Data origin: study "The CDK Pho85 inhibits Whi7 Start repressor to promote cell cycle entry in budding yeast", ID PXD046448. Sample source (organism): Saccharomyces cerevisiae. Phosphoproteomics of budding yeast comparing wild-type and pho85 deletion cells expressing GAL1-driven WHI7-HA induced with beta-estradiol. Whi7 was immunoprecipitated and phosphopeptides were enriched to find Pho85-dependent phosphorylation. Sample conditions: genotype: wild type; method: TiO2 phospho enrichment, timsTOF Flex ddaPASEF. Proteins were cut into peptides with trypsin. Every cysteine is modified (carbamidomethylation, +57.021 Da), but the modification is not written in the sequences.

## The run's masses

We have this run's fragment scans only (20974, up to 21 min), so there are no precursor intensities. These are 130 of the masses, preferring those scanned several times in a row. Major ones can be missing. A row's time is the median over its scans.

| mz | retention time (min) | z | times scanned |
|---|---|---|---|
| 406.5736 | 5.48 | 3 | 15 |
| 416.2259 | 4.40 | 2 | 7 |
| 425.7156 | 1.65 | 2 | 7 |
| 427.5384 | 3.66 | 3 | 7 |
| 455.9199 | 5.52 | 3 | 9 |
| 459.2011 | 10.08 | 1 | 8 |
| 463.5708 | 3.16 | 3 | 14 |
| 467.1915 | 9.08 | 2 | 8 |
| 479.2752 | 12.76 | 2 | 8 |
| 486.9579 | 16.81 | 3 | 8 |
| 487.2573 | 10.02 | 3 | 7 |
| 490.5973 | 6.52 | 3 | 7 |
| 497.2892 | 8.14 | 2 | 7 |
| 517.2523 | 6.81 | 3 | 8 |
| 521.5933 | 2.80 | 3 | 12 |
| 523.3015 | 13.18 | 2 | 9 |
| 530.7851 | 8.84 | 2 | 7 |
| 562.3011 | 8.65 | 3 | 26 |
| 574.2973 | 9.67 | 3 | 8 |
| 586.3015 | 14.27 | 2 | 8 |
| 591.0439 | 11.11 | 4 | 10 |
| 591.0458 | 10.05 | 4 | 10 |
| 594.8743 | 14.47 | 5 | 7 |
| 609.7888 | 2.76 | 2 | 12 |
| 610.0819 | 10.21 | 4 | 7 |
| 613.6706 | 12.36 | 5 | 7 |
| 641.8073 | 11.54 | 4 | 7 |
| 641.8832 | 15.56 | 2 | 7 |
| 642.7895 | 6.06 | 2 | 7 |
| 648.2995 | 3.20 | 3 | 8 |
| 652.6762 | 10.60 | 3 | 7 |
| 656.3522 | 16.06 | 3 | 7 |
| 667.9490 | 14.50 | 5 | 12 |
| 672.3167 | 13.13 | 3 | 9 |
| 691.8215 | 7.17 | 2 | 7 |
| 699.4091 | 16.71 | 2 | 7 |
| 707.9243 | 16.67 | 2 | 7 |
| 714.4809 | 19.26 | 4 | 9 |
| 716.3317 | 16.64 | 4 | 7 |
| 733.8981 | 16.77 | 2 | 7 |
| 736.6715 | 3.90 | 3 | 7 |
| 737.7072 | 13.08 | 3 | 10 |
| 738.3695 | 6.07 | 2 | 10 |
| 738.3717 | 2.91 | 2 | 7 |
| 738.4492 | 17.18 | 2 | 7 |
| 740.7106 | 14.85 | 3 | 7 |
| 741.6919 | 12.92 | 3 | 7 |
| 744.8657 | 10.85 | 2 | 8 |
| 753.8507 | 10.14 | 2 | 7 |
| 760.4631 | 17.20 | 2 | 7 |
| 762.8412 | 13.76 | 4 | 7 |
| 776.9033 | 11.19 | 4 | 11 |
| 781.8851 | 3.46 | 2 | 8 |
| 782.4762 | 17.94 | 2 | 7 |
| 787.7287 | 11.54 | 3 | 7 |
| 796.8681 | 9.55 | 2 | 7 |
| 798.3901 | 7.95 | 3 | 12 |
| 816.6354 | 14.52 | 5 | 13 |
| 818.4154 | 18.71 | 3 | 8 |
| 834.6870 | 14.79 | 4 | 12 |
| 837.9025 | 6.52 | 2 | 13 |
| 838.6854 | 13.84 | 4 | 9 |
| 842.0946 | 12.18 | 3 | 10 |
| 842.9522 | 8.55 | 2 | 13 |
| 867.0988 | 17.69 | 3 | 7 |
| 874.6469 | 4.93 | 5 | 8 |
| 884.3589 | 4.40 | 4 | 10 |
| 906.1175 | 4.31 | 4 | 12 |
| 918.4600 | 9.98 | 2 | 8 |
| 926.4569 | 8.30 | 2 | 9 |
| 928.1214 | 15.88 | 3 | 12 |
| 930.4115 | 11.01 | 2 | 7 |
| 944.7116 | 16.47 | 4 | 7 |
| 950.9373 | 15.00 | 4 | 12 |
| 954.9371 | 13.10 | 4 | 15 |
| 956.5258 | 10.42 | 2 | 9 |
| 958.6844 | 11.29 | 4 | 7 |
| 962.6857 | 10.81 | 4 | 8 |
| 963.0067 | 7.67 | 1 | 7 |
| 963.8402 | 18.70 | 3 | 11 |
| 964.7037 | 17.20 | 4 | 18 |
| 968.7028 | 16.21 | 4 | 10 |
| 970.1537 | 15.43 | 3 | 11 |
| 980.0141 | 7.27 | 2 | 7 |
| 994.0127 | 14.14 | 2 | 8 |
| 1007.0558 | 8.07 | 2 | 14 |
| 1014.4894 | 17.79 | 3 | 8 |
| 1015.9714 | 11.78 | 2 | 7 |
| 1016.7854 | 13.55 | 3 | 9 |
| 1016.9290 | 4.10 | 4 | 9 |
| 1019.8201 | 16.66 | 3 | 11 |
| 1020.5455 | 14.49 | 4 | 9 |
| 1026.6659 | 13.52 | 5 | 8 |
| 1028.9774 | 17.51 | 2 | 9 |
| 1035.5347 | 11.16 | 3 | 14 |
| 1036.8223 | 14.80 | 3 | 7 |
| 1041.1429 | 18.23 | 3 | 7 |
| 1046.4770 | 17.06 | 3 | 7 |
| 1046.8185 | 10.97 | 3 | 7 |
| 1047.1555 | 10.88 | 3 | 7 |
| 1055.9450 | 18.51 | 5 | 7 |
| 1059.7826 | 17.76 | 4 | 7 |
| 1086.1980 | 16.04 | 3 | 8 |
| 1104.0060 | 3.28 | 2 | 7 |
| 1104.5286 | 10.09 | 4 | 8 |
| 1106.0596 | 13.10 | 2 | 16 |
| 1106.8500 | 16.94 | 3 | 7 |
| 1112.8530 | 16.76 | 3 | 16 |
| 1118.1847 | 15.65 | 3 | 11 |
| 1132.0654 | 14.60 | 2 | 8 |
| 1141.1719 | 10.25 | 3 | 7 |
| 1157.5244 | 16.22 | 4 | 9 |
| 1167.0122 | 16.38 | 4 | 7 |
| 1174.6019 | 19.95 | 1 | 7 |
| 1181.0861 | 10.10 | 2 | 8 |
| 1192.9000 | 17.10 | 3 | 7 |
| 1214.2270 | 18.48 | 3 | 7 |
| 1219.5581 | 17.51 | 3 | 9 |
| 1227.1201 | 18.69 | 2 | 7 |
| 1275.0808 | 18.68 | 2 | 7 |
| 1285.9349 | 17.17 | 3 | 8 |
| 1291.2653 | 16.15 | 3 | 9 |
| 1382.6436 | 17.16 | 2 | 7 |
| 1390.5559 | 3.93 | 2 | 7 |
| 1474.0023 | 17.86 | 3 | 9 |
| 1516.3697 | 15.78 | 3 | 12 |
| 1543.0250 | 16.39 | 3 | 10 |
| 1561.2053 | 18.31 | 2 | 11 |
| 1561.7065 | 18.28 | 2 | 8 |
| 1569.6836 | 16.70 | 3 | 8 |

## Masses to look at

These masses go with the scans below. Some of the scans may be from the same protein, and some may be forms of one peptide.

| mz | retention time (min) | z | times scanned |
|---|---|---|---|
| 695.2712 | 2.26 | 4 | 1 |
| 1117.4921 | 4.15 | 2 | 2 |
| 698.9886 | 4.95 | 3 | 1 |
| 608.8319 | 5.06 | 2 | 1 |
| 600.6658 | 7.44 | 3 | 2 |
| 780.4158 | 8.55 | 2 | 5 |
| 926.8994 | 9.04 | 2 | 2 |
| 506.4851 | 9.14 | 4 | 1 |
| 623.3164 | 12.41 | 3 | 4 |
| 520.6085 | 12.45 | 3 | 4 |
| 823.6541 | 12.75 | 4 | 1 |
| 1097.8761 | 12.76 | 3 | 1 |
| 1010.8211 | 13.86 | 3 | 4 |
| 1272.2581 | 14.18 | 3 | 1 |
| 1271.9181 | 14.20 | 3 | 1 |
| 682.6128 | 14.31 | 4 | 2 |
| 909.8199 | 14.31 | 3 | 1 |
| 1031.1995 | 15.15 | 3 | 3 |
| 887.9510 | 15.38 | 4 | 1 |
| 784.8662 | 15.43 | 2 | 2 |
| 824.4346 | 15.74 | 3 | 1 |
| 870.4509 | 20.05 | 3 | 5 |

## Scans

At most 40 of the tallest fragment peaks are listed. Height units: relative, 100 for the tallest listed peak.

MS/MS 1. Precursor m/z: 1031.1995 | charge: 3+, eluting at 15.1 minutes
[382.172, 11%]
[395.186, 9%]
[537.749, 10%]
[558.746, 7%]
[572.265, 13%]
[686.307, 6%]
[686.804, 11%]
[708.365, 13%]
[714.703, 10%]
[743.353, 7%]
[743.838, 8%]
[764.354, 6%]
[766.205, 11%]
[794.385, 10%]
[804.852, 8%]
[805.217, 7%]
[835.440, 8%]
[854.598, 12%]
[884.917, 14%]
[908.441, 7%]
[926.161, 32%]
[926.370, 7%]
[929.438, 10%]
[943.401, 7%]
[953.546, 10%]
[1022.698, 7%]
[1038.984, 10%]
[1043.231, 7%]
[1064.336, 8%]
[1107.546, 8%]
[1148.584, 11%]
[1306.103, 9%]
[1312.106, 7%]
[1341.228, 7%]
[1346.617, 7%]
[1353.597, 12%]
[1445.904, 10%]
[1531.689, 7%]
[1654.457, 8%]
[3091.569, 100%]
Candidates:
  DAEKQQDETAATTITVIKPTLETMETVK (prob. 0.60)
From: General transcriptional corepressor CYC8 (CYC8, P14922), if the peptide is right
Peak assignments:
y6+	708.365
y10+	1148.584
y25+++	926.161
b5+	572.265
b10++	558.746
b17++	908.441
b8-H2O+	926.370
b13-H2O++	686.307
b13-NH3++	686.804
b14-NH3++	743.353
parent+	3091.569

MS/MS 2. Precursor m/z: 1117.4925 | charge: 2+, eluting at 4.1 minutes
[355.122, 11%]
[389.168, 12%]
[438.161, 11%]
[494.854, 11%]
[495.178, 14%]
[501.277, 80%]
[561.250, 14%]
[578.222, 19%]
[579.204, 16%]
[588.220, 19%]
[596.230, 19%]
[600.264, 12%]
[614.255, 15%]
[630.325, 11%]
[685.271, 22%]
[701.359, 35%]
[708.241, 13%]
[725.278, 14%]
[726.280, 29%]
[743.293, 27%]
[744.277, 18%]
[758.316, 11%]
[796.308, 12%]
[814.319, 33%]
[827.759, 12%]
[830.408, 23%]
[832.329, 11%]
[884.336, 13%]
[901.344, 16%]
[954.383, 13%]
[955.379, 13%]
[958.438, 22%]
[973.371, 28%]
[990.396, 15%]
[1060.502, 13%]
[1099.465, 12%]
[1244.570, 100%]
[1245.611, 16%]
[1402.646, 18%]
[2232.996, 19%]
Candidates:
  EENGTTEASAPSTEEAEPAASR (prob. 0.90)
From: General transcriptional corepressor CYC8 (CYC8, P14922)
Peak assignments:
y5+	501.277
y6+	630.325
y7+	701.359
y8+	830.408
y10+	1060.502
y12+	1244.570
y14+	1402.646
b8+	832.329
b10+	990.396
b3-H2O+	355.122
b7-H2O+	743.293
b7-NH3+	744.277
b8-H2O+	814.319
b9-H2O+	901.344
b10-NH3+	973.371
int GTTE	389.168

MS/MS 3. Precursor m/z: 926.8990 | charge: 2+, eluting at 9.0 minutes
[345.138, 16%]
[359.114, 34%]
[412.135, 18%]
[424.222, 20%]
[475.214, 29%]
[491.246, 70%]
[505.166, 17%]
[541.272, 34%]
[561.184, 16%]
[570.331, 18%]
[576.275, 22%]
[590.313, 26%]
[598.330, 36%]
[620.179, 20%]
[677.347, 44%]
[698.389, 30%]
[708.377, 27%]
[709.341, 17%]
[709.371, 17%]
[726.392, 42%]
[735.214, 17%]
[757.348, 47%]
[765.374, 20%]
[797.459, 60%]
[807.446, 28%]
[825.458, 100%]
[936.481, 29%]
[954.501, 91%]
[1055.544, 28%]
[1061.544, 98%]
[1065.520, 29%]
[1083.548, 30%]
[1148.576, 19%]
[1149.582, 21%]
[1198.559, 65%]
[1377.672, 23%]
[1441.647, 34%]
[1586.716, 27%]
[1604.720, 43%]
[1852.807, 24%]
Candidates:
  ENVVRQVEEDENYDD (prob. 0.99)
From: General transcriptional corepressor CYC8 (CYC8, P14922)
Peak assignments:
y3+	412.135
b5+	598.330
b6+	726.392
b7+	825.458
b8+	954.501
b9+	1083.548
b10+	1198.559
b12+	1441.647
b13+	1604.720
b4-H2O+	424.222
b6-H2O+	708.377
b6-NH3+	709.371
b7-H2O+	807.446
b8-H2O+	936.481
b9-H2O+	1065.520
b13-H2O+	1586.716
a7+	797.459
a9+	1055.544

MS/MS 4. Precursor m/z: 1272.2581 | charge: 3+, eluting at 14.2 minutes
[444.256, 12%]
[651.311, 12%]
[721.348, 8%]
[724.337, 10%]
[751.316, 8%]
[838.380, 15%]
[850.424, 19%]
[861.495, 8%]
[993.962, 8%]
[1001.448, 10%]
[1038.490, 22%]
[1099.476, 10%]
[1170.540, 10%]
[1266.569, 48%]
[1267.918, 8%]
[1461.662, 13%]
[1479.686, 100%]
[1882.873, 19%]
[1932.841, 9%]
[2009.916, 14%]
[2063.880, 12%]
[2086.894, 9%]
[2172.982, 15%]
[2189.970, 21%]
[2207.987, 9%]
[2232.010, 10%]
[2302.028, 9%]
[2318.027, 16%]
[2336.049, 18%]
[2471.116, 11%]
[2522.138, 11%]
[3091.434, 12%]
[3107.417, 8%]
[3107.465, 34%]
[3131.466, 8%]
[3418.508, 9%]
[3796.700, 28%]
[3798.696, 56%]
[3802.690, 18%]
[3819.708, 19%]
Candidates:
  GNYKNFNYNNNLQGYQAGFQPQSQGMSLNDFQK (prob. 0.60)
From: Eukaryotic peptide chain release factor GTP-binding subunit (SUP35, P05453), if the peptide is right
Peak assignments:
y5+	651.311
y13+	1479.686
y17+	1882.873
y27+	3091.434
b6+	724.337
b7+	838.380
b8+	1001.448
b16+	1932.841
b19+	2207.987
b20+	2336.049
y13-H2O+	1461.662
b19-H2O+	2189.970
b20-H2O+	2318.027
parent-NH3+++	1266.569

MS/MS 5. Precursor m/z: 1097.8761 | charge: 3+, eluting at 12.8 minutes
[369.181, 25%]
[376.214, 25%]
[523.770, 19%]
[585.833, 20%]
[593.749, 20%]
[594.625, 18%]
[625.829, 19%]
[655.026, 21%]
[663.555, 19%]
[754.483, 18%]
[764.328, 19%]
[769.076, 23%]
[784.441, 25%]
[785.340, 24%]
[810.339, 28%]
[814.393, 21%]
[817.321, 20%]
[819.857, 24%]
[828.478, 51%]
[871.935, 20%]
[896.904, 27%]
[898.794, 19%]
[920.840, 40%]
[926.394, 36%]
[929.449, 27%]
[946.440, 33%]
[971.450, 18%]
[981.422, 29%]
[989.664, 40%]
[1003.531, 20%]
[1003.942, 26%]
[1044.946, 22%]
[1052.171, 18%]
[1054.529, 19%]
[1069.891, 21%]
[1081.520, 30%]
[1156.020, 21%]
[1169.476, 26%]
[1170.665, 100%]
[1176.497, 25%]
Candidates:
  KKGSGEDDEEETETTPTSTVPVATIAQETLK (prob. 0.60)
From: Cap-associated protein CAF20 (CAF20, P12962), if the peptide is right
Peak assignments:
y11+	1170.665
y11++	585.833
y16++	828.478
y7-H2O+	784.441
b11-H2O++	593.749
b15-NH3++	810.339

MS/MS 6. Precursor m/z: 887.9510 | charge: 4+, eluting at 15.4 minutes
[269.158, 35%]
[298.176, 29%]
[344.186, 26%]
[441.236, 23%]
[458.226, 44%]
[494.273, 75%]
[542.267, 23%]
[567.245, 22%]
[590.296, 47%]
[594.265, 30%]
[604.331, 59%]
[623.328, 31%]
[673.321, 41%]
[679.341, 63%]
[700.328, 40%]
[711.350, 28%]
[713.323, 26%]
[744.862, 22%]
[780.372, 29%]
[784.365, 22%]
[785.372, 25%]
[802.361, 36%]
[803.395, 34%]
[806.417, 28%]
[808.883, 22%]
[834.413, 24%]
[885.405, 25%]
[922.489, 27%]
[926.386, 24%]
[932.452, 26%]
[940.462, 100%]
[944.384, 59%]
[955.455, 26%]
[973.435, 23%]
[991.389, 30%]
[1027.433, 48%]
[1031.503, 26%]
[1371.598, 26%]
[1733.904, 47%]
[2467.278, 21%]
Candidates:
  DAEKQQDETAATTITVIKPTLETMETVKEEAK (prob. 0.60)
From: General transcriptional corepressor CYC8 (CYC8, P14922), if the peptide is right
Peak assignments:
y5+	604.331
y14++	803.395
y15+	1733.904
b6+	700.328
b8+	944.384
b11++	594.265
b15++	802.361
y4-H2O+	458.226
b8-H2O+	926.386
b9-H2O+	1027.433
b13-H2O+	1371.598
b23-H2O+	2467.278
int PTLE	441.236
int PTLETM	673.321

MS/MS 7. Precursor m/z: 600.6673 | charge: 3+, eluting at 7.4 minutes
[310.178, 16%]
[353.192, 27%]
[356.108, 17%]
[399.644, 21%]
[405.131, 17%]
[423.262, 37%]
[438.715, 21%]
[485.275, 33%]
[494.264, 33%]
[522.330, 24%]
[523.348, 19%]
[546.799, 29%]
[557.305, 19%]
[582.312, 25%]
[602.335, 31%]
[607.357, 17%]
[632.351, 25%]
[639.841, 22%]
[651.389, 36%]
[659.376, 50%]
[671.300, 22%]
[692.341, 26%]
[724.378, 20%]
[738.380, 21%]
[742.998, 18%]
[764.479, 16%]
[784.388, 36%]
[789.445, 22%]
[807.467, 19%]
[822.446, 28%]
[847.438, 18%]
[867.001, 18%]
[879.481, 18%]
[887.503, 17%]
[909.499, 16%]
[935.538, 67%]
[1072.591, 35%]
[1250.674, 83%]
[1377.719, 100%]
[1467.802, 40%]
Candidates:
  DAGKIDKHLYHVLYK (prob. 0.99)
From: Large ribosomal subunit protein eL19A (RPL19A, P0CX82)
Peak assignments:
y2+	310.178
y3+	423.262
y4+	522.330
y5+	659.376
y6+	822.446
y7+	935.538
y8+	1072.591
y13++	807.467
b5+	485.275
b11++	639.841
b12+	1377.719
b8-H2O+	847.438

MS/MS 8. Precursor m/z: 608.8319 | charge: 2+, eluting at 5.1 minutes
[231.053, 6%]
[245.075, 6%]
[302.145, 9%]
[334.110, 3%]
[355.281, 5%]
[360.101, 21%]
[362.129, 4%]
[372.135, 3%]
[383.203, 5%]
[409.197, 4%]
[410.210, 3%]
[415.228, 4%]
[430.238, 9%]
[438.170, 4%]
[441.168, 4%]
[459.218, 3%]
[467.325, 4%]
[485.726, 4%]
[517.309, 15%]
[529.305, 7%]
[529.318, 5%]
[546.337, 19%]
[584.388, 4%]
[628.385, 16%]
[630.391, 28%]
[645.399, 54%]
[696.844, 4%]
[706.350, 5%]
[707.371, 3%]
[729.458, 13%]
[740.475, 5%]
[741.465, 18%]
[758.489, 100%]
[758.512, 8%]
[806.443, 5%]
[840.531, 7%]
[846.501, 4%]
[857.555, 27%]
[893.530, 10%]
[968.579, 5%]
Candidates:
  DDEVLVVRGSK (prob. 0.90)
From: Large ribosomal subunit protein uL24B (RPL26B, P53221) (or a close relative)
Peak assignments:
y5+	546.337
y6+	645.399
y7+	758.489
y8+	857.555
b3+	360.101
y4-NH3+	430.238
y5-NH3+	529.305
y6-NH3+	628.385
y7-H2O+	740.475
y7-NH3+	741.465
y8-NH3+	840.531
y9-H2O+	968.579
b4-H2O+	441.168
int DE	245.075

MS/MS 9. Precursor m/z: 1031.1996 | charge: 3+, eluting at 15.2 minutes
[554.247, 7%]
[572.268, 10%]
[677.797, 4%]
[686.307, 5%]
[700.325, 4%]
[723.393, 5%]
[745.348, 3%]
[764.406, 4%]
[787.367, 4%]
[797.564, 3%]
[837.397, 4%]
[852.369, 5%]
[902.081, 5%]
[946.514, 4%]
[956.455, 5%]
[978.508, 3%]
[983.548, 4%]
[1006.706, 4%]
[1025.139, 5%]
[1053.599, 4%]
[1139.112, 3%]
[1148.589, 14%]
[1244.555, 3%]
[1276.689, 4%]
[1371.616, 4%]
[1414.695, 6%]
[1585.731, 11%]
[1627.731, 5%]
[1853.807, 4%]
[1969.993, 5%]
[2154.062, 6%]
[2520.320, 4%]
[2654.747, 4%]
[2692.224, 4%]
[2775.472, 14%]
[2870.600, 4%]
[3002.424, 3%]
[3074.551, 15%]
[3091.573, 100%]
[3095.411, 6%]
Candidates:
  DAEKQQDETAATTITVIKPTLETMETVK (prob. 0.60)
From: General transcriptional corepressor CYC8 (CYC8, P14922), if the peptide is right
Peak assignments:
y7+	837.397
y10+	1148.589
y11+	1276.689
y21++	1139.112
y23+	2520.320
b5+	572.268
b6+	700.325
b5-H2O+	554.247
b13-H2O+	1371.616
b13-H2O++	686.307
b15-H2O+	1585.731
b26-H2O++	1414.695
parent+	3091.573

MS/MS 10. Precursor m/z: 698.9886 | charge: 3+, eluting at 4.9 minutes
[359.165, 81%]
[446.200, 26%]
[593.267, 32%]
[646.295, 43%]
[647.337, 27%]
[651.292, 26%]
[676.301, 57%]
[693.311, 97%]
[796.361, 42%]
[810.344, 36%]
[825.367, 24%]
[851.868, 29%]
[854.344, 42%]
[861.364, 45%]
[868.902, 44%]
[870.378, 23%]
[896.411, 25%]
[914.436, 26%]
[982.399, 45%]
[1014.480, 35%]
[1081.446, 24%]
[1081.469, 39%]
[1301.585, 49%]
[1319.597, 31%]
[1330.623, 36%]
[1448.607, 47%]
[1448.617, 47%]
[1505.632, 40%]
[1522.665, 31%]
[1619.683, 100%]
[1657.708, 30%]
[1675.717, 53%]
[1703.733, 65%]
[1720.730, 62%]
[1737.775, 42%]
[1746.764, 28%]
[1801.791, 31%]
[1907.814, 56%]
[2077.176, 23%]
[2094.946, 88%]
Candidates:
  SRN[+0.9840]SFTCQVTHEGNTVEK (prob. 0.98)
Peak assignments:
y6+	647.337
y9+	1014.480
y15++	868.902
b3+	359.165
b4+	446.200
b5+	593.267
b7+	854.344
b8+	982.399
b9+	1081.469
b12+	1448.617
b13+	1505.632
b14+	1619.683
b14++	810.344
b15+	1720.730
y8-NH3+	896.411
b6-H2O+	676.301
b11-H2O++	651.292
b15-H2O++	851.868
b16-H2O+	1801.791
parent-NH3+++	693.311
parent+	2094.946

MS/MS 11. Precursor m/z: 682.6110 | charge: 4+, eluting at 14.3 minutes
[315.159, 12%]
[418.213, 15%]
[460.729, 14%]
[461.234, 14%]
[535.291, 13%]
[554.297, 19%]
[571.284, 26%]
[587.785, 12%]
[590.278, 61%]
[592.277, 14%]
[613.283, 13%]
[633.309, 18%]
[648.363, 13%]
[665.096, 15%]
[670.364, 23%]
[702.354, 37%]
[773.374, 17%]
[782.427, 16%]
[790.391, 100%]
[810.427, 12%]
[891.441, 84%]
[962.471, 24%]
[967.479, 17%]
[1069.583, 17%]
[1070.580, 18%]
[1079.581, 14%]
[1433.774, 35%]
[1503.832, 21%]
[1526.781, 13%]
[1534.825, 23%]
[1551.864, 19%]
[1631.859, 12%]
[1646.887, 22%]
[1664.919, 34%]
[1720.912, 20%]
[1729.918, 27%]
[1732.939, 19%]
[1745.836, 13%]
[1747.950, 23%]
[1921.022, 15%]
Candidates:
  QKLNSPNSNINKLVNTATSIEENAK (prob. 0.90)
From: General transcriptional corepressor CYC8 (CYC8, P14922)
Peak assignments:
y4+	461.234
y5+	590.278
y7+	790.391
y8+	891.441
y9+	962.471
y15+	1631.859
b7+	782.427
b15+	1664.919
b20++	1069.583
y7-NH3+	773.374
b5-NH3+	554.297
b13-H2O+	1433.774
b15-H2O+	1646.887
b16-H2O+	1747.950
b18-NH3+	1921.022

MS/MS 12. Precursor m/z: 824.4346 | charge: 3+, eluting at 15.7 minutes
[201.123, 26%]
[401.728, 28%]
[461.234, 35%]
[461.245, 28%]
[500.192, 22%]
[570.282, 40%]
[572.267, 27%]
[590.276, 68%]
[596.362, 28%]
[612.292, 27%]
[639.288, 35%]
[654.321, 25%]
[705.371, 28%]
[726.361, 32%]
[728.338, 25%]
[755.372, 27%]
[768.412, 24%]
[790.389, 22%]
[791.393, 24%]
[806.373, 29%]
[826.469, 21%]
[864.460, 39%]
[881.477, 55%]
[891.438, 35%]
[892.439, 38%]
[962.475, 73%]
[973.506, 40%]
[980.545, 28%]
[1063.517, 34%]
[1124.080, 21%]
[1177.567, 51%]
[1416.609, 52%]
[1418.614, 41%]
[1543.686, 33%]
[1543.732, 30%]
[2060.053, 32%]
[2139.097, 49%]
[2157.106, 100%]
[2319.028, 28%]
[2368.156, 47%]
Compared with scan 11, this peptide measures about 256.13 Da lighter. Recurring here: that scan's y4+, y5+, y7+, y8+ and y9+.
Candidates:
  LNSPNSNINKLVNTATSIEENAK (prob. 0.90)
From: General transcriptional corepressor CYC8 (CYC8, P14922)
Peak assignments:
y4+	461.234
y5+	590.276
y7+	790.389
y8+	891.438
y9+	962.475
y10+	1063.517
y11+	1177.567
y18++	973.506
y19+	2060.053
y20+	2157.106
y2-NH3+	201.123
y5-H2O+	572.267
y16-NH3++	864.460
y20-H2O+	2139.097
y8+ iso1	892.439

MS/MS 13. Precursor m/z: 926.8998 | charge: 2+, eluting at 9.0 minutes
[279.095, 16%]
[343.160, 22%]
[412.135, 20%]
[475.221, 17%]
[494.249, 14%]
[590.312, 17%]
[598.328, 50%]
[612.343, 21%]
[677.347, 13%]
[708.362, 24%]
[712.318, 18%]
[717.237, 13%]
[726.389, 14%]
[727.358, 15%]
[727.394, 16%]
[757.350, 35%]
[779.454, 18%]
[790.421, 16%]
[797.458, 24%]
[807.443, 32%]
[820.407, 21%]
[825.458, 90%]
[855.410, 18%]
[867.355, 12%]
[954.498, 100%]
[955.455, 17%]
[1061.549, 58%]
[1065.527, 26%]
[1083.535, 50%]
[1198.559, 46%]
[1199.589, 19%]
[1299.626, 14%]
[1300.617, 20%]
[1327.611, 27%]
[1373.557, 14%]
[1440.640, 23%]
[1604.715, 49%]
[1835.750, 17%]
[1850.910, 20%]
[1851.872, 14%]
Same precursor as scan 3 and at about the same time. Shared peaks include that scan's b5+, b6+, b7+, b8+, b9+, b10+, b13+ and y3+.
Candidates:
  ENVVRQVEEDENYDD (prob. 0.99)
From: General transcriptional corepressor CYC8 (CYC8, P14922)
Peak assignments:
y3+	412.135
b3+	343.160
b5+	598.328
b6+	726.389
b7+	825.458
b8+	954.498
b9+	1083.535
b10+	1198.559
b11+	1327.611
b13+	1604.715
b7-H2O+	807.443
b9-H2O+	1065.527
b12-H2O++	712.318
a7+	797.458
int YD	279.095

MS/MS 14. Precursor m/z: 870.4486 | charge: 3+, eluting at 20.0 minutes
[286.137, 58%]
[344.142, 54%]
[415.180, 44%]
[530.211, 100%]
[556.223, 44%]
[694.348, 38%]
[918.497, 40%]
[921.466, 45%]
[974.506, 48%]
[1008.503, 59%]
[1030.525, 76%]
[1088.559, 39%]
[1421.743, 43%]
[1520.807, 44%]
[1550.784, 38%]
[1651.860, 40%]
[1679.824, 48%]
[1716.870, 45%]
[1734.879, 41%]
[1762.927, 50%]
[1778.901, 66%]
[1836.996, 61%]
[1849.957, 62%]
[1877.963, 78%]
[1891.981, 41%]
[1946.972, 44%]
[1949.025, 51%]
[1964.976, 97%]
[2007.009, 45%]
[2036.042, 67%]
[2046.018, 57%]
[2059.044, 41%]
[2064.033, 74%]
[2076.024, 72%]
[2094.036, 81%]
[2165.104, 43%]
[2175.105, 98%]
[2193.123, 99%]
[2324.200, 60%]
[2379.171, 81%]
Candidates:
  DAVEDLESVGKGAVHDVKDVLDSVL (prob. 0.90)
From: Dermcidin (DCD, P81605, Homo sapiens), a common contaminant
Peak assignments:
y22+	2324.200
b3+	286.137
b4+	415.180
b5+	530.211
b18+	1849.957
b19+	1964.976
b20+	2064.033
b23+	2379.171
y19-H2O+	1949.025
b19-H2O+	1946.972
b20-H2O+	2046.018
a20+	2036.042

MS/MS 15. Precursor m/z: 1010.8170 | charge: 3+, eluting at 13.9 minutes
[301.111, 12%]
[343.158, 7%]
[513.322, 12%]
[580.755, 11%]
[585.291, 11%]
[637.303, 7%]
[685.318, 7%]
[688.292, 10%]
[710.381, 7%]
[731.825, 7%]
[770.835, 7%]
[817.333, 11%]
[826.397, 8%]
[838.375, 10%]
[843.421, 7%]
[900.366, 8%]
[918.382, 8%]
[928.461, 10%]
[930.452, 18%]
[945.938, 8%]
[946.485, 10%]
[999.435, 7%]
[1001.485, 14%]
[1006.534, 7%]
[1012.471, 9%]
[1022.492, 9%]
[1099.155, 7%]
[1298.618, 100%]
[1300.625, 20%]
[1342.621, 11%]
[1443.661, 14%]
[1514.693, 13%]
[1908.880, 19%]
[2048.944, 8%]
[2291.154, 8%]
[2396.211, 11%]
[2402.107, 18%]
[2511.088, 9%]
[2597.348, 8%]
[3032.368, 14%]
Candidates:
  ANDQSTAETIELSTATVPAEASPVEDEVR (prob. 0.90)
From: General transcriptional corepressor CYC8 (CYC8, P14922)
Peak assignments:
y7+	843.421
y8+	930.452
y9+	1001.485
y12+	1298.618
b3+	301.111
b7+	688.292
b8+	817.333
b9+	918.382
y7-NH3+	826.397
y23-H2O+	2396.211
b9-H2O+	900.366
b13-H2O+	1342.621
b14-H2O+	1443.661
b15-H2O+	1514.693

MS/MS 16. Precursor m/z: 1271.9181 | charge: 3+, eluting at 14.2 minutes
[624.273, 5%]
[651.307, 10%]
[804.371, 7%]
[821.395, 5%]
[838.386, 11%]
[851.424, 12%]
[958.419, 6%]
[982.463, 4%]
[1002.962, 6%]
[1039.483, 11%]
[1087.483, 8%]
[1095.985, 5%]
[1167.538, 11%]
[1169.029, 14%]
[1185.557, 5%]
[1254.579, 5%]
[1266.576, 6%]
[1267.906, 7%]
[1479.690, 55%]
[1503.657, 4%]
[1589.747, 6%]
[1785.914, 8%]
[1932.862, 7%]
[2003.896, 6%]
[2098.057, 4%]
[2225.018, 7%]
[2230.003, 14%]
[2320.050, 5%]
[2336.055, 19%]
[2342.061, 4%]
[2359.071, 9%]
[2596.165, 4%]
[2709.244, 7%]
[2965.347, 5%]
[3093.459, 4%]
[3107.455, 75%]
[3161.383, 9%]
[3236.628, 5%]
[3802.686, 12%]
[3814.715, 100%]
Candidates: none found

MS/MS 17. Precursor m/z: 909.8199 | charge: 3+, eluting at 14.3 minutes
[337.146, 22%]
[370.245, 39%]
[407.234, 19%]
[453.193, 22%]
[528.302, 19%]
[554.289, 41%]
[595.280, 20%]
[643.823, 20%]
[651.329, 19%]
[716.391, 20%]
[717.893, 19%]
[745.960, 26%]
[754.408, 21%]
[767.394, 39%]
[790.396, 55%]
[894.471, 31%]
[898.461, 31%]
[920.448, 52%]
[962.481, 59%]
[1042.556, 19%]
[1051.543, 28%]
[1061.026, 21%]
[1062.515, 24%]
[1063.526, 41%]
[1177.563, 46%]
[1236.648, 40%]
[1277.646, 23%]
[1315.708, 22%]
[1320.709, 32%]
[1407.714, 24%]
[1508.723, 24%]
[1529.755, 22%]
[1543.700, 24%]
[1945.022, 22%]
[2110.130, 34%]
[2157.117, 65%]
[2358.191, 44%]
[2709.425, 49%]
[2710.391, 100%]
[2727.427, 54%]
Against scan 12, the neutral mass is about 256.16 Da heavier. Shared peaks include scan 12's y7+, y9+, y10+, y11+ and y20+.
Candidates:
  QKLNSPNSNINKLVNTATSIEENAK (prob. 0.90)
From: General transcriptional corepressor CYC8 (CYC8, P14922)
Peak assignments:
y7+	790.396
y9+	962.481
y10+	1063.526
y11+	1177.563
y20+	2157.117
y22+	2358.191
b3+	370.245
b5-NH3+	554.289
b12-H2O+	1320.709
b13-NH3++	717.893
parent+	2727.427

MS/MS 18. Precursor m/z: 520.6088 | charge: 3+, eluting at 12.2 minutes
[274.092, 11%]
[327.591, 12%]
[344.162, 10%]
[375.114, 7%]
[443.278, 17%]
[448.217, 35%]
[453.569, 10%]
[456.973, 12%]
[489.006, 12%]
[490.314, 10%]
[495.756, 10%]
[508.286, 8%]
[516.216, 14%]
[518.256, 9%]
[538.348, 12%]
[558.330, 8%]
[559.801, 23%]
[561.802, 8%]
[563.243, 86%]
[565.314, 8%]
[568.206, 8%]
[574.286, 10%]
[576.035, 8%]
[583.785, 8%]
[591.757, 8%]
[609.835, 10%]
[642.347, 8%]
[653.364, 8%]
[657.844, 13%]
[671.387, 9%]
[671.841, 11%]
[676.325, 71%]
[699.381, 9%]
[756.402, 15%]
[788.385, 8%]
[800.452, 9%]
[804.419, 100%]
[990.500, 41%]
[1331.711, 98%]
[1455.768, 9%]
Candidates:
  DINVKWKIDGSER (prob. 0.99)
Peak assignments:
y4+	448.217
y5+	563.243
y6+	676.325
y7+	804.419
y8+	990.500
y8++	495.756
y9++	559.801
y11+	1331.711
b6+	756.402
y11-NH3++	657.844
int KWK	443.278

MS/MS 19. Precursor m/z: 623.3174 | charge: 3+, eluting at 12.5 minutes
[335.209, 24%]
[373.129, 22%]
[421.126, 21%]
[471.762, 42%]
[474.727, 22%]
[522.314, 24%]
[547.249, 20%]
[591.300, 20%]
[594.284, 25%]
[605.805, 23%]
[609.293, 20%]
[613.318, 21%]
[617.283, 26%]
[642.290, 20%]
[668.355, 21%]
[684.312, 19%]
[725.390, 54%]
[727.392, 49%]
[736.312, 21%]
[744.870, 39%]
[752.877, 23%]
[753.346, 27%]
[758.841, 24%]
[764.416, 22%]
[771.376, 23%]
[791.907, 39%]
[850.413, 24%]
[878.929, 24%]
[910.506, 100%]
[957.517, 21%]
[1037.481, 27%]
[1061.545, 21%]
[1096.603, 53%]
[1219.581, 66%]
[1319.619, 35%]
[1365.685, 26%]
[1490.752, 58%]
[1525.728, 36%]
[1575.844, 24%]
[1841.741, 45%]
Candidates:
  DAVEDLESVGKGAVHDVK (prob. 0.90)
From: Dermcidin (DCD, P81605, Homo sapiens), a common contaminant
Peak assignments:
y7+	725.390
y9+	910.506
y11+	1096.603
y12++	613.318
y14++	727.392
y15++	791.907

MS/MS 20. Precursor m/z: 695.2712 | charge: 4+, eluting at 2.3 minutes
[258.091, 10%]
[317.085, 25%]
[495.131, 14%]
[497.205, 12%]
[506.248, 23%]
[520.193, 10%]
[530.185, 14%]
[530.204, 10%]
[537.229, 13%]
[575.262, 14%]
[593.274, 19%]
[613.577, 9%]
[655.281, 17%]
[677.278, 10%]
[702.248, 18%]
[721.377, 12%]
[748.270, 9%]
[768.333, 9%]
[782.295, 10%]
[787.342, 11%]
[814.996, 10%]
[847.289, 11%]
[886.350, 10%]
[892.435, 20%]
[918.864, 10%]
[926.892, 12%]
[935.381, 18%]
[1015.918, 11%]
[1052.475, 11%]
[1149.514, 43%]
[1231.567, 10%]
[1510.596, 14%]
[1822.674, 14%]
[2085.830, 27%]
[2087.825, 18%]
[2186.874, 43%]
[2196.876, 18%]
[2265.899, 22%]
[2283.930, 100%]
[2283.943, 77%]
Candidates:
  SCSCPTGCNSDDKCPCGNKSEETK (prob. 0.90)
From: Copper metallothionein 1-1 (CUP1-1, P0CX80)
Peak assignments:
y4+	506.248
y5+	593.274
y6+	721.377
y8+	892.435
y9+	1052.475
y10+	1149.514
y10++	575.262
y11++	655.281
y18+	2085.830
y19+	2186.874
y20+	2283.930
b4+	495.131
y13-NH3++	768.333
y20-H2O+	2265.899
int CP	258.091
int PTGCN	530.204

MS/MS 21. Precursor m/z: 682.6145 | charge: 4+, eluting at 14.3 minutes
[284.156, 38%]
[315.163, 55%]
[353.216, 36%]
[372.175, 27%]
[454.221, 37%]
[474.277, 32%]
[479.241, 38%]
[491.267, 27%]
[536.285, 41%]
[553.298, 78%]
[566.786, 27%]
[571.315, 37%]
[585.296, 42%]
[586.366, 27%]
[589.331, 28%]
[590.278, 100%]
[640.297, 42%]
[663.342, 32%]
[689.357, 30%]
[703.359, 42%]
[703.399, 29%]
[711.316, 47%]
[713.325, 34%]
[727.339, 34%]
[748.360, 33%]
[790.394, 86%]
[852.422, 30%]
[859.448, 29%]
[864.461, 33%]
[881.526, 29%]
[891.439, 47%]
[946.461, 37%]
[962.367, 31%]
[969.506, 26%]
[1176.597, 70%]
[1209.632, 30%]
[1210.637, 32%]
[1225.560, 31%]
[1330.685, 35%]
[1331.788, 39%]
Same precursor as scan 11 and at about the same time. The peaks in common include that scan's y5+, y7+ and y8+.
Candidates:
  QKLNSPNSNINKLVNTATSIEENAK (prob. 0.90)
From: General transcriptional corepressor CYC8 (CYC8, P14922)
Peak assignments:
y5+	590.278
y6+	703.359
y7+	790.394
y8+	891.439
b5+	571.315
b11+	1210.637
b16+++	589.331
b18++	969.506
y3-NH3+	315.163
y16-NH3++	864.461
b3-NH3+	353.216
b8-NH3+	852.422
int IEE	372.175

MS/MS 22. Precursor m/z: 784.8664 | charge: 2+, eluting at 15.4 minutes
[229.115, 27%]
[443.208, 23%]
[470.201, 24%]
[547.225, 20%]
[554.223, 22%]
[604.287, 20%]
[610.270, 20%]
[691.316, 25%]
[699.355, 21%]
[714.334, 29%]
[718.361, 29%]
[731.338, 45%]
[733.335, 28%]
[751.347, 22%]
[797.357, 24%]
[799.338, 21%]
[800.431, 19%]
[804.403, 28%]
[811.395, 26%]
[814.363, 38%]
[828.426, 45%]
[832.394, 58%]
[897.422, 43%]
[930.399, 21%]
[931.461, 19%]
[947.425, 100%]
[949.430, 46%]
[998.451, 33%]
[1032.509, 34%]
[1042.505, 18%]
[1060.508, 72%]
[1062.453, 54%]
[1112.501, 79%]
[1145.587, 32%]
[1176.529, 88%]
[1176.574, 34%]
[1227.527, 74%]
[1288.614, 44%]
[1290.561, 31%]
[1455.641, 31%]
Candidates: no peptide assigned

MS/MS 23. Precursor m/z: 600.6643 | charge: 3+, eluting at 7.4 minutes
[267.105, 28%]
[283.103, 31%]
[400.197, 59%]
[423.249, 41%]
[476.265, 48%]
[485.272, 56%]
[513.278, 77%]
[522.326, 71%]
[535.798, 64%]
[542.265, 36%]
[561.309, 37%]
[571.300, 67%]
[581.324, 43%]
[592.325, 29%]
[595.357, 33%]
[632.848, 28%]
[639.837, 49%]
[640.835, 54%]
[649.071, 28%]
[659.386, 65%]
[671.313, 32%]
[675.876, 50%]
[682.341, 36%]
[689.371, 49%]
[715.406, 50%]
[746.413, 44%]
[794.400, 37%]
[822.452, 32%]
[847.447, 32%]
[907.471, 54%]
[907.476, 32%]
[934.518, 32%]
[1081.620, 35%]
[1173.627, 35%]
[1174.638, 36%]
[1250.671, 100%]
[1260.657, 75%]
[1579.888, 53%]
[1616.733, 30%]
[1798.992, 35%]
The same precursor as scan 7 and at about the same time. The peaks in common include scan 7's b5+, b11++, y4+, y5+ and y6+.
Candidates:
  DAGKIDKHLYHVLYK (prob. 0.90)
From: Large ribosomal subunit protein eL19A (RPL19A, P0CX82)
Peak assignments:
y4+	522.326
y5+	659.386
y6+	822.452
b5+	485.272
b10++	571.300
b11++	639.837
b12++	689.371
y9-NH3++	592.325
b8-H2O+	847.447
b11-H2O+	1260.657
int YHV	400.197
int LYHV	513.278

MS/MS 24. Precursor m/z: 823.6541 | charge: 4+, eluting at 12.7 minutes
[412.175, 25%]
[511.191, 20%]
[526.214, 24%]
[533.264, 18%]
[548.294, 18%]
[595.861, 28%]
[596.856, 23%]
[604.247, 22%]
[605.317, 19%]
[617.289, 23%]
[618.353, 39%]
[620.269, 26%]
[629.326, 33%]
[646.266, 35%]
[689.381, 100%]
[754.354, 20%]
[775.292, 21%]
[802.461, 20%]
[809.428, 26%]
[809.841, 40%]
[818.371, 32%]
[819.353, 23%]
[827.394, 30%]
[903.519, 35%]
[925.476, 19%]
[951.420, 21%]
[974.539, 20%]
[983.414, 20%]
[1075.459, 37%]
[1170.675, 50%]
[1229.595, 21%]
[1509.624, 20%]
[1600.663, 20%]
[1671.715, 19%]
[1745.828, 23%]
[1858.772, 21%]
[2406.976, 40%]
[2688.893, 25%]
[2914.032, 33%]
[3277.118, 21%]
Candidates:
  KKGSGEDDEEETETTPTSTVPVATIAQETLK (prob. 0.60)
From: Cap-associated protein CAF20 (CAF20, P12962), if the peptide is right
Peak assignments:
y5+	618.353
y6+	689.381
y7+	802.461
y8+	903.519
y9+	974.539
y11+	1170.675
b10+	1075.459
y23-NH3++	1229.595
b15-H2O++	809.841

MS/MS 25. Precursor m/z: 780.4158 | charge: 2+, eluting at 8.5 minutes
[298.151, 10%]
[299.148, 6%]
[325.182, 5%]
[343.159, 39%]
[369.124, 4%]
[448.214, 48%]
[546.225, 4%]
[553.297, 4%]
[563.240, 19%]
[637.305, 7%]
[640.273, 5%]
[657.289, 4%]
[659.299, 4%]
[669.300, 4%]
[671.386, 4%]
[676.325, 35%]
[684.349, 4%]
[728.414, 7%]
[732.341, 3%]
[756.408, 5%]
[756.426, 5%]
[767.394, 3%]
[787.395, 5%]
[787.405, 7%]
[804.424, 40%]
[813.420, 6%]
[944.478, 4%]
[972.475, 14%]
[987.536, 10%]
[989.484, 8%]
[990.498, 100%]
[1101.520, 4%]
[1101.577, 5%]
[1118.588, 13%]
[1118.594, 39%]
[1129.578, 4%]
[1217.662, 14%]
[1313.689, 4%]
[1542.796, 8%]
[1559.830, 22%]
The same neutral mass as scan 18, at another charge, but 4 min earlier. The peaks in common include scan 18's b6+, y4+, y5+, y6+, y7+ and y8+.
Candidates:
  DINVKWKIDGSER (prob. 0.99)
Peak assignments:
y4+	448.214
y5+	563.240
y6+	676.325
y7+	804.424
y8+	990.498
y9+	1118.594
y10+	1217.662
b3+	343.159
b6+	756.408
y6-NH3+	659.299
y7-NH3+	787.395
y9-NH3+	1101.577
y11-H2O+	1313.689
b5-NH3+	553.297
b12-H2O++	684.349

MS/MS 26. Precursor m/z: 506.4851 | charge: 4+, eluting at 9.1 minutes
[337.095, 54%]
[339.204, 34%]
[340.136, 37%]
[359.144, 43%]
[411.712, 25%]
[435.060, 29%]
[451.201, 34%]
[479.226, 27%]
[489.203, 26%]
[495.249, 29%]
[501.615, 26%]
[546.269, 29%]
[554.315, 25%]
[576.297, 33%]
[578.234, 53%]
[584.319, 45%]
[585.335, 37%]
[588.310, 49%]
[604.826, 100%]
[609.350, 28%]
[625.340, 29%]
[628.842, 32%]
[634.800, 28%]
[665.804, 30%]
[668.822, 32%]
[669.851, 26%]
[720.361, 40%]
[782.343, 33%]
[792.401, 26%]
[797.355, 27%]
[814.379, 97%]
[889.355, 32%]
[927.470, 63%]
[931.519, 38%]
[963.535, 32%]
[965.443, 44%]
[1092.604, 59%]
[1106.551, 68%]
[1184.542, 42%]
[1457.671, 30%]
Candidates:
  HGYIGEFEYIDDHRSGK (prob. 0.60)
From: Small ribosomal subunit protein uS8A (RPS22A, P0C0W1) (or a close relative), if the peptide is right
Peak assignments:
y5+	584.319
y7+	814.379
y8+	927.470
y7-NH3+	797.355
b3-H2O+	340.136

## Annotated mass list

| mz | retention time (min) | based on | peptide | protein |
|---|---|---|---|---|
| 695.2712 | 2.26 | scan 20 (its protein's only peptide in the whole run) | SCSCPTGCNSDDKCPCGNKSEETK | CUP1-1 (rests on one peptide) |
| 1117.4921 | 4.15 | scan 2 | EENGTTEASAPSTEEAEPAASR | CYC8 |
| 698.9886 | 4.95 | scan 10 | SRN[+0.9840]SFTCQVTHEGNTVEK | - |
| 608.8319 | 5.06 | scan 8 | DDEVLVVRGSK | RPL26B (or a close relative) |
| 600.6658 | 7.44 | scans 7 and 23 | DAGKIDKHLYHVLYK | RPL19A |
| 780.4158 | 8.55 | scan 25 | DINVKWKIDGSER | - |
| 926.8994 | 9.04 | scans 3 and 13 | ENVVRQVEEDENYDD | CYC8 |
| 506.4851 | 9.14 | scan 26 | HGYIGEFEYIDDHRSGK (uncertain) | RPS22A (or a close relative), if the peptide is right |
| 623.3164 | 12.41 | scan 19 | DAVEDLESVGKGAVHDVK | DCD of Homo sapiens, a contaminant |
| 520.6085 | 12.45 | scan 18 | DINVKWKIDGSER | - |
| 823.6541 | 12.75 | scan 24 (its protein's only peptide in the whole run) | KKGSGEDDEEETETTPTSTVPVATIAQETLK (uncertain) | CAF20, if the peptide is right (rests on one peptide) |
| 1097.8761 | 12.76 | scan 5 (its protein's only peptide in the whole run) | KKGSGEDDEEETETTPTSTVPVATIAQETLK (uncertain) | CAF20, if the peptide is right (rests on one peptide) |
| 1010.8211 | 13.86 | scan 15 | ANDQSTAETIELSTATVPAEASPVEDEVR | CYC8 |
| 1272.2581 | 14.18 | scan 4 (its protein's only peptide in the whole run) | GNYKNFNYNNNLQGYQAGFQPQSQGMSLNDFQK (uncertain) | SUP35, if the peptide is right (rests on one peptide) |
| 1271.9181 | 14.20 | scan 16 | unknown | - |
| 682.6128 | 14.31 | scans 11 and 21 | QKLNSPNSNINKLVNTATSIEENAK | CYC8 |
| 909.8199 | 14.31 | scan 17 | QKLNSPNSNINKLVNTATSIEENAK | CYC8 |
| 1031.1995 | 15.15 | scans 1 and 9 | DAEKQQDETAATTITVIKPTLETMETVK (uncertain) | CYC8, if the peptide is right |
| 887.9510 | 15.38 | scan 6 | DAEKQQDETAATTITVIKPTLETMETVKEEAK (uncertain) | CYC8, if the peptide is right |
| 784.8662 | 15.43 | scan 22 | unknown | - |
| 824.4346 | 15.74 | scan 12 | LNSPNSNINKLVNTATSIEENAK | CYC8 |
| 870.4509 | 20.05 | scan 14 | DAVEDLESVGKGAVHDVKDVLDSVL | DCD of Homo sapiens, a contaminant |

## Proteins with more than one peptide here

- Scans 2, 3, 11, 12, 13, 15, 17 and 21: 5 peptides of General transcriptional corepressor CYC8 (CYC8, P14922). These scans cover residues 737-761, 845-873, 878-899 and 952-966 of its 966 residues. Scans 1, 6 and 9 may belong here too.
- Scans 14 and 19: 2 peptides of Dermcidin (DCD, P81605, Homo sapiens), a common contaminant. These scans cover residues 86-110 of its 110 residues.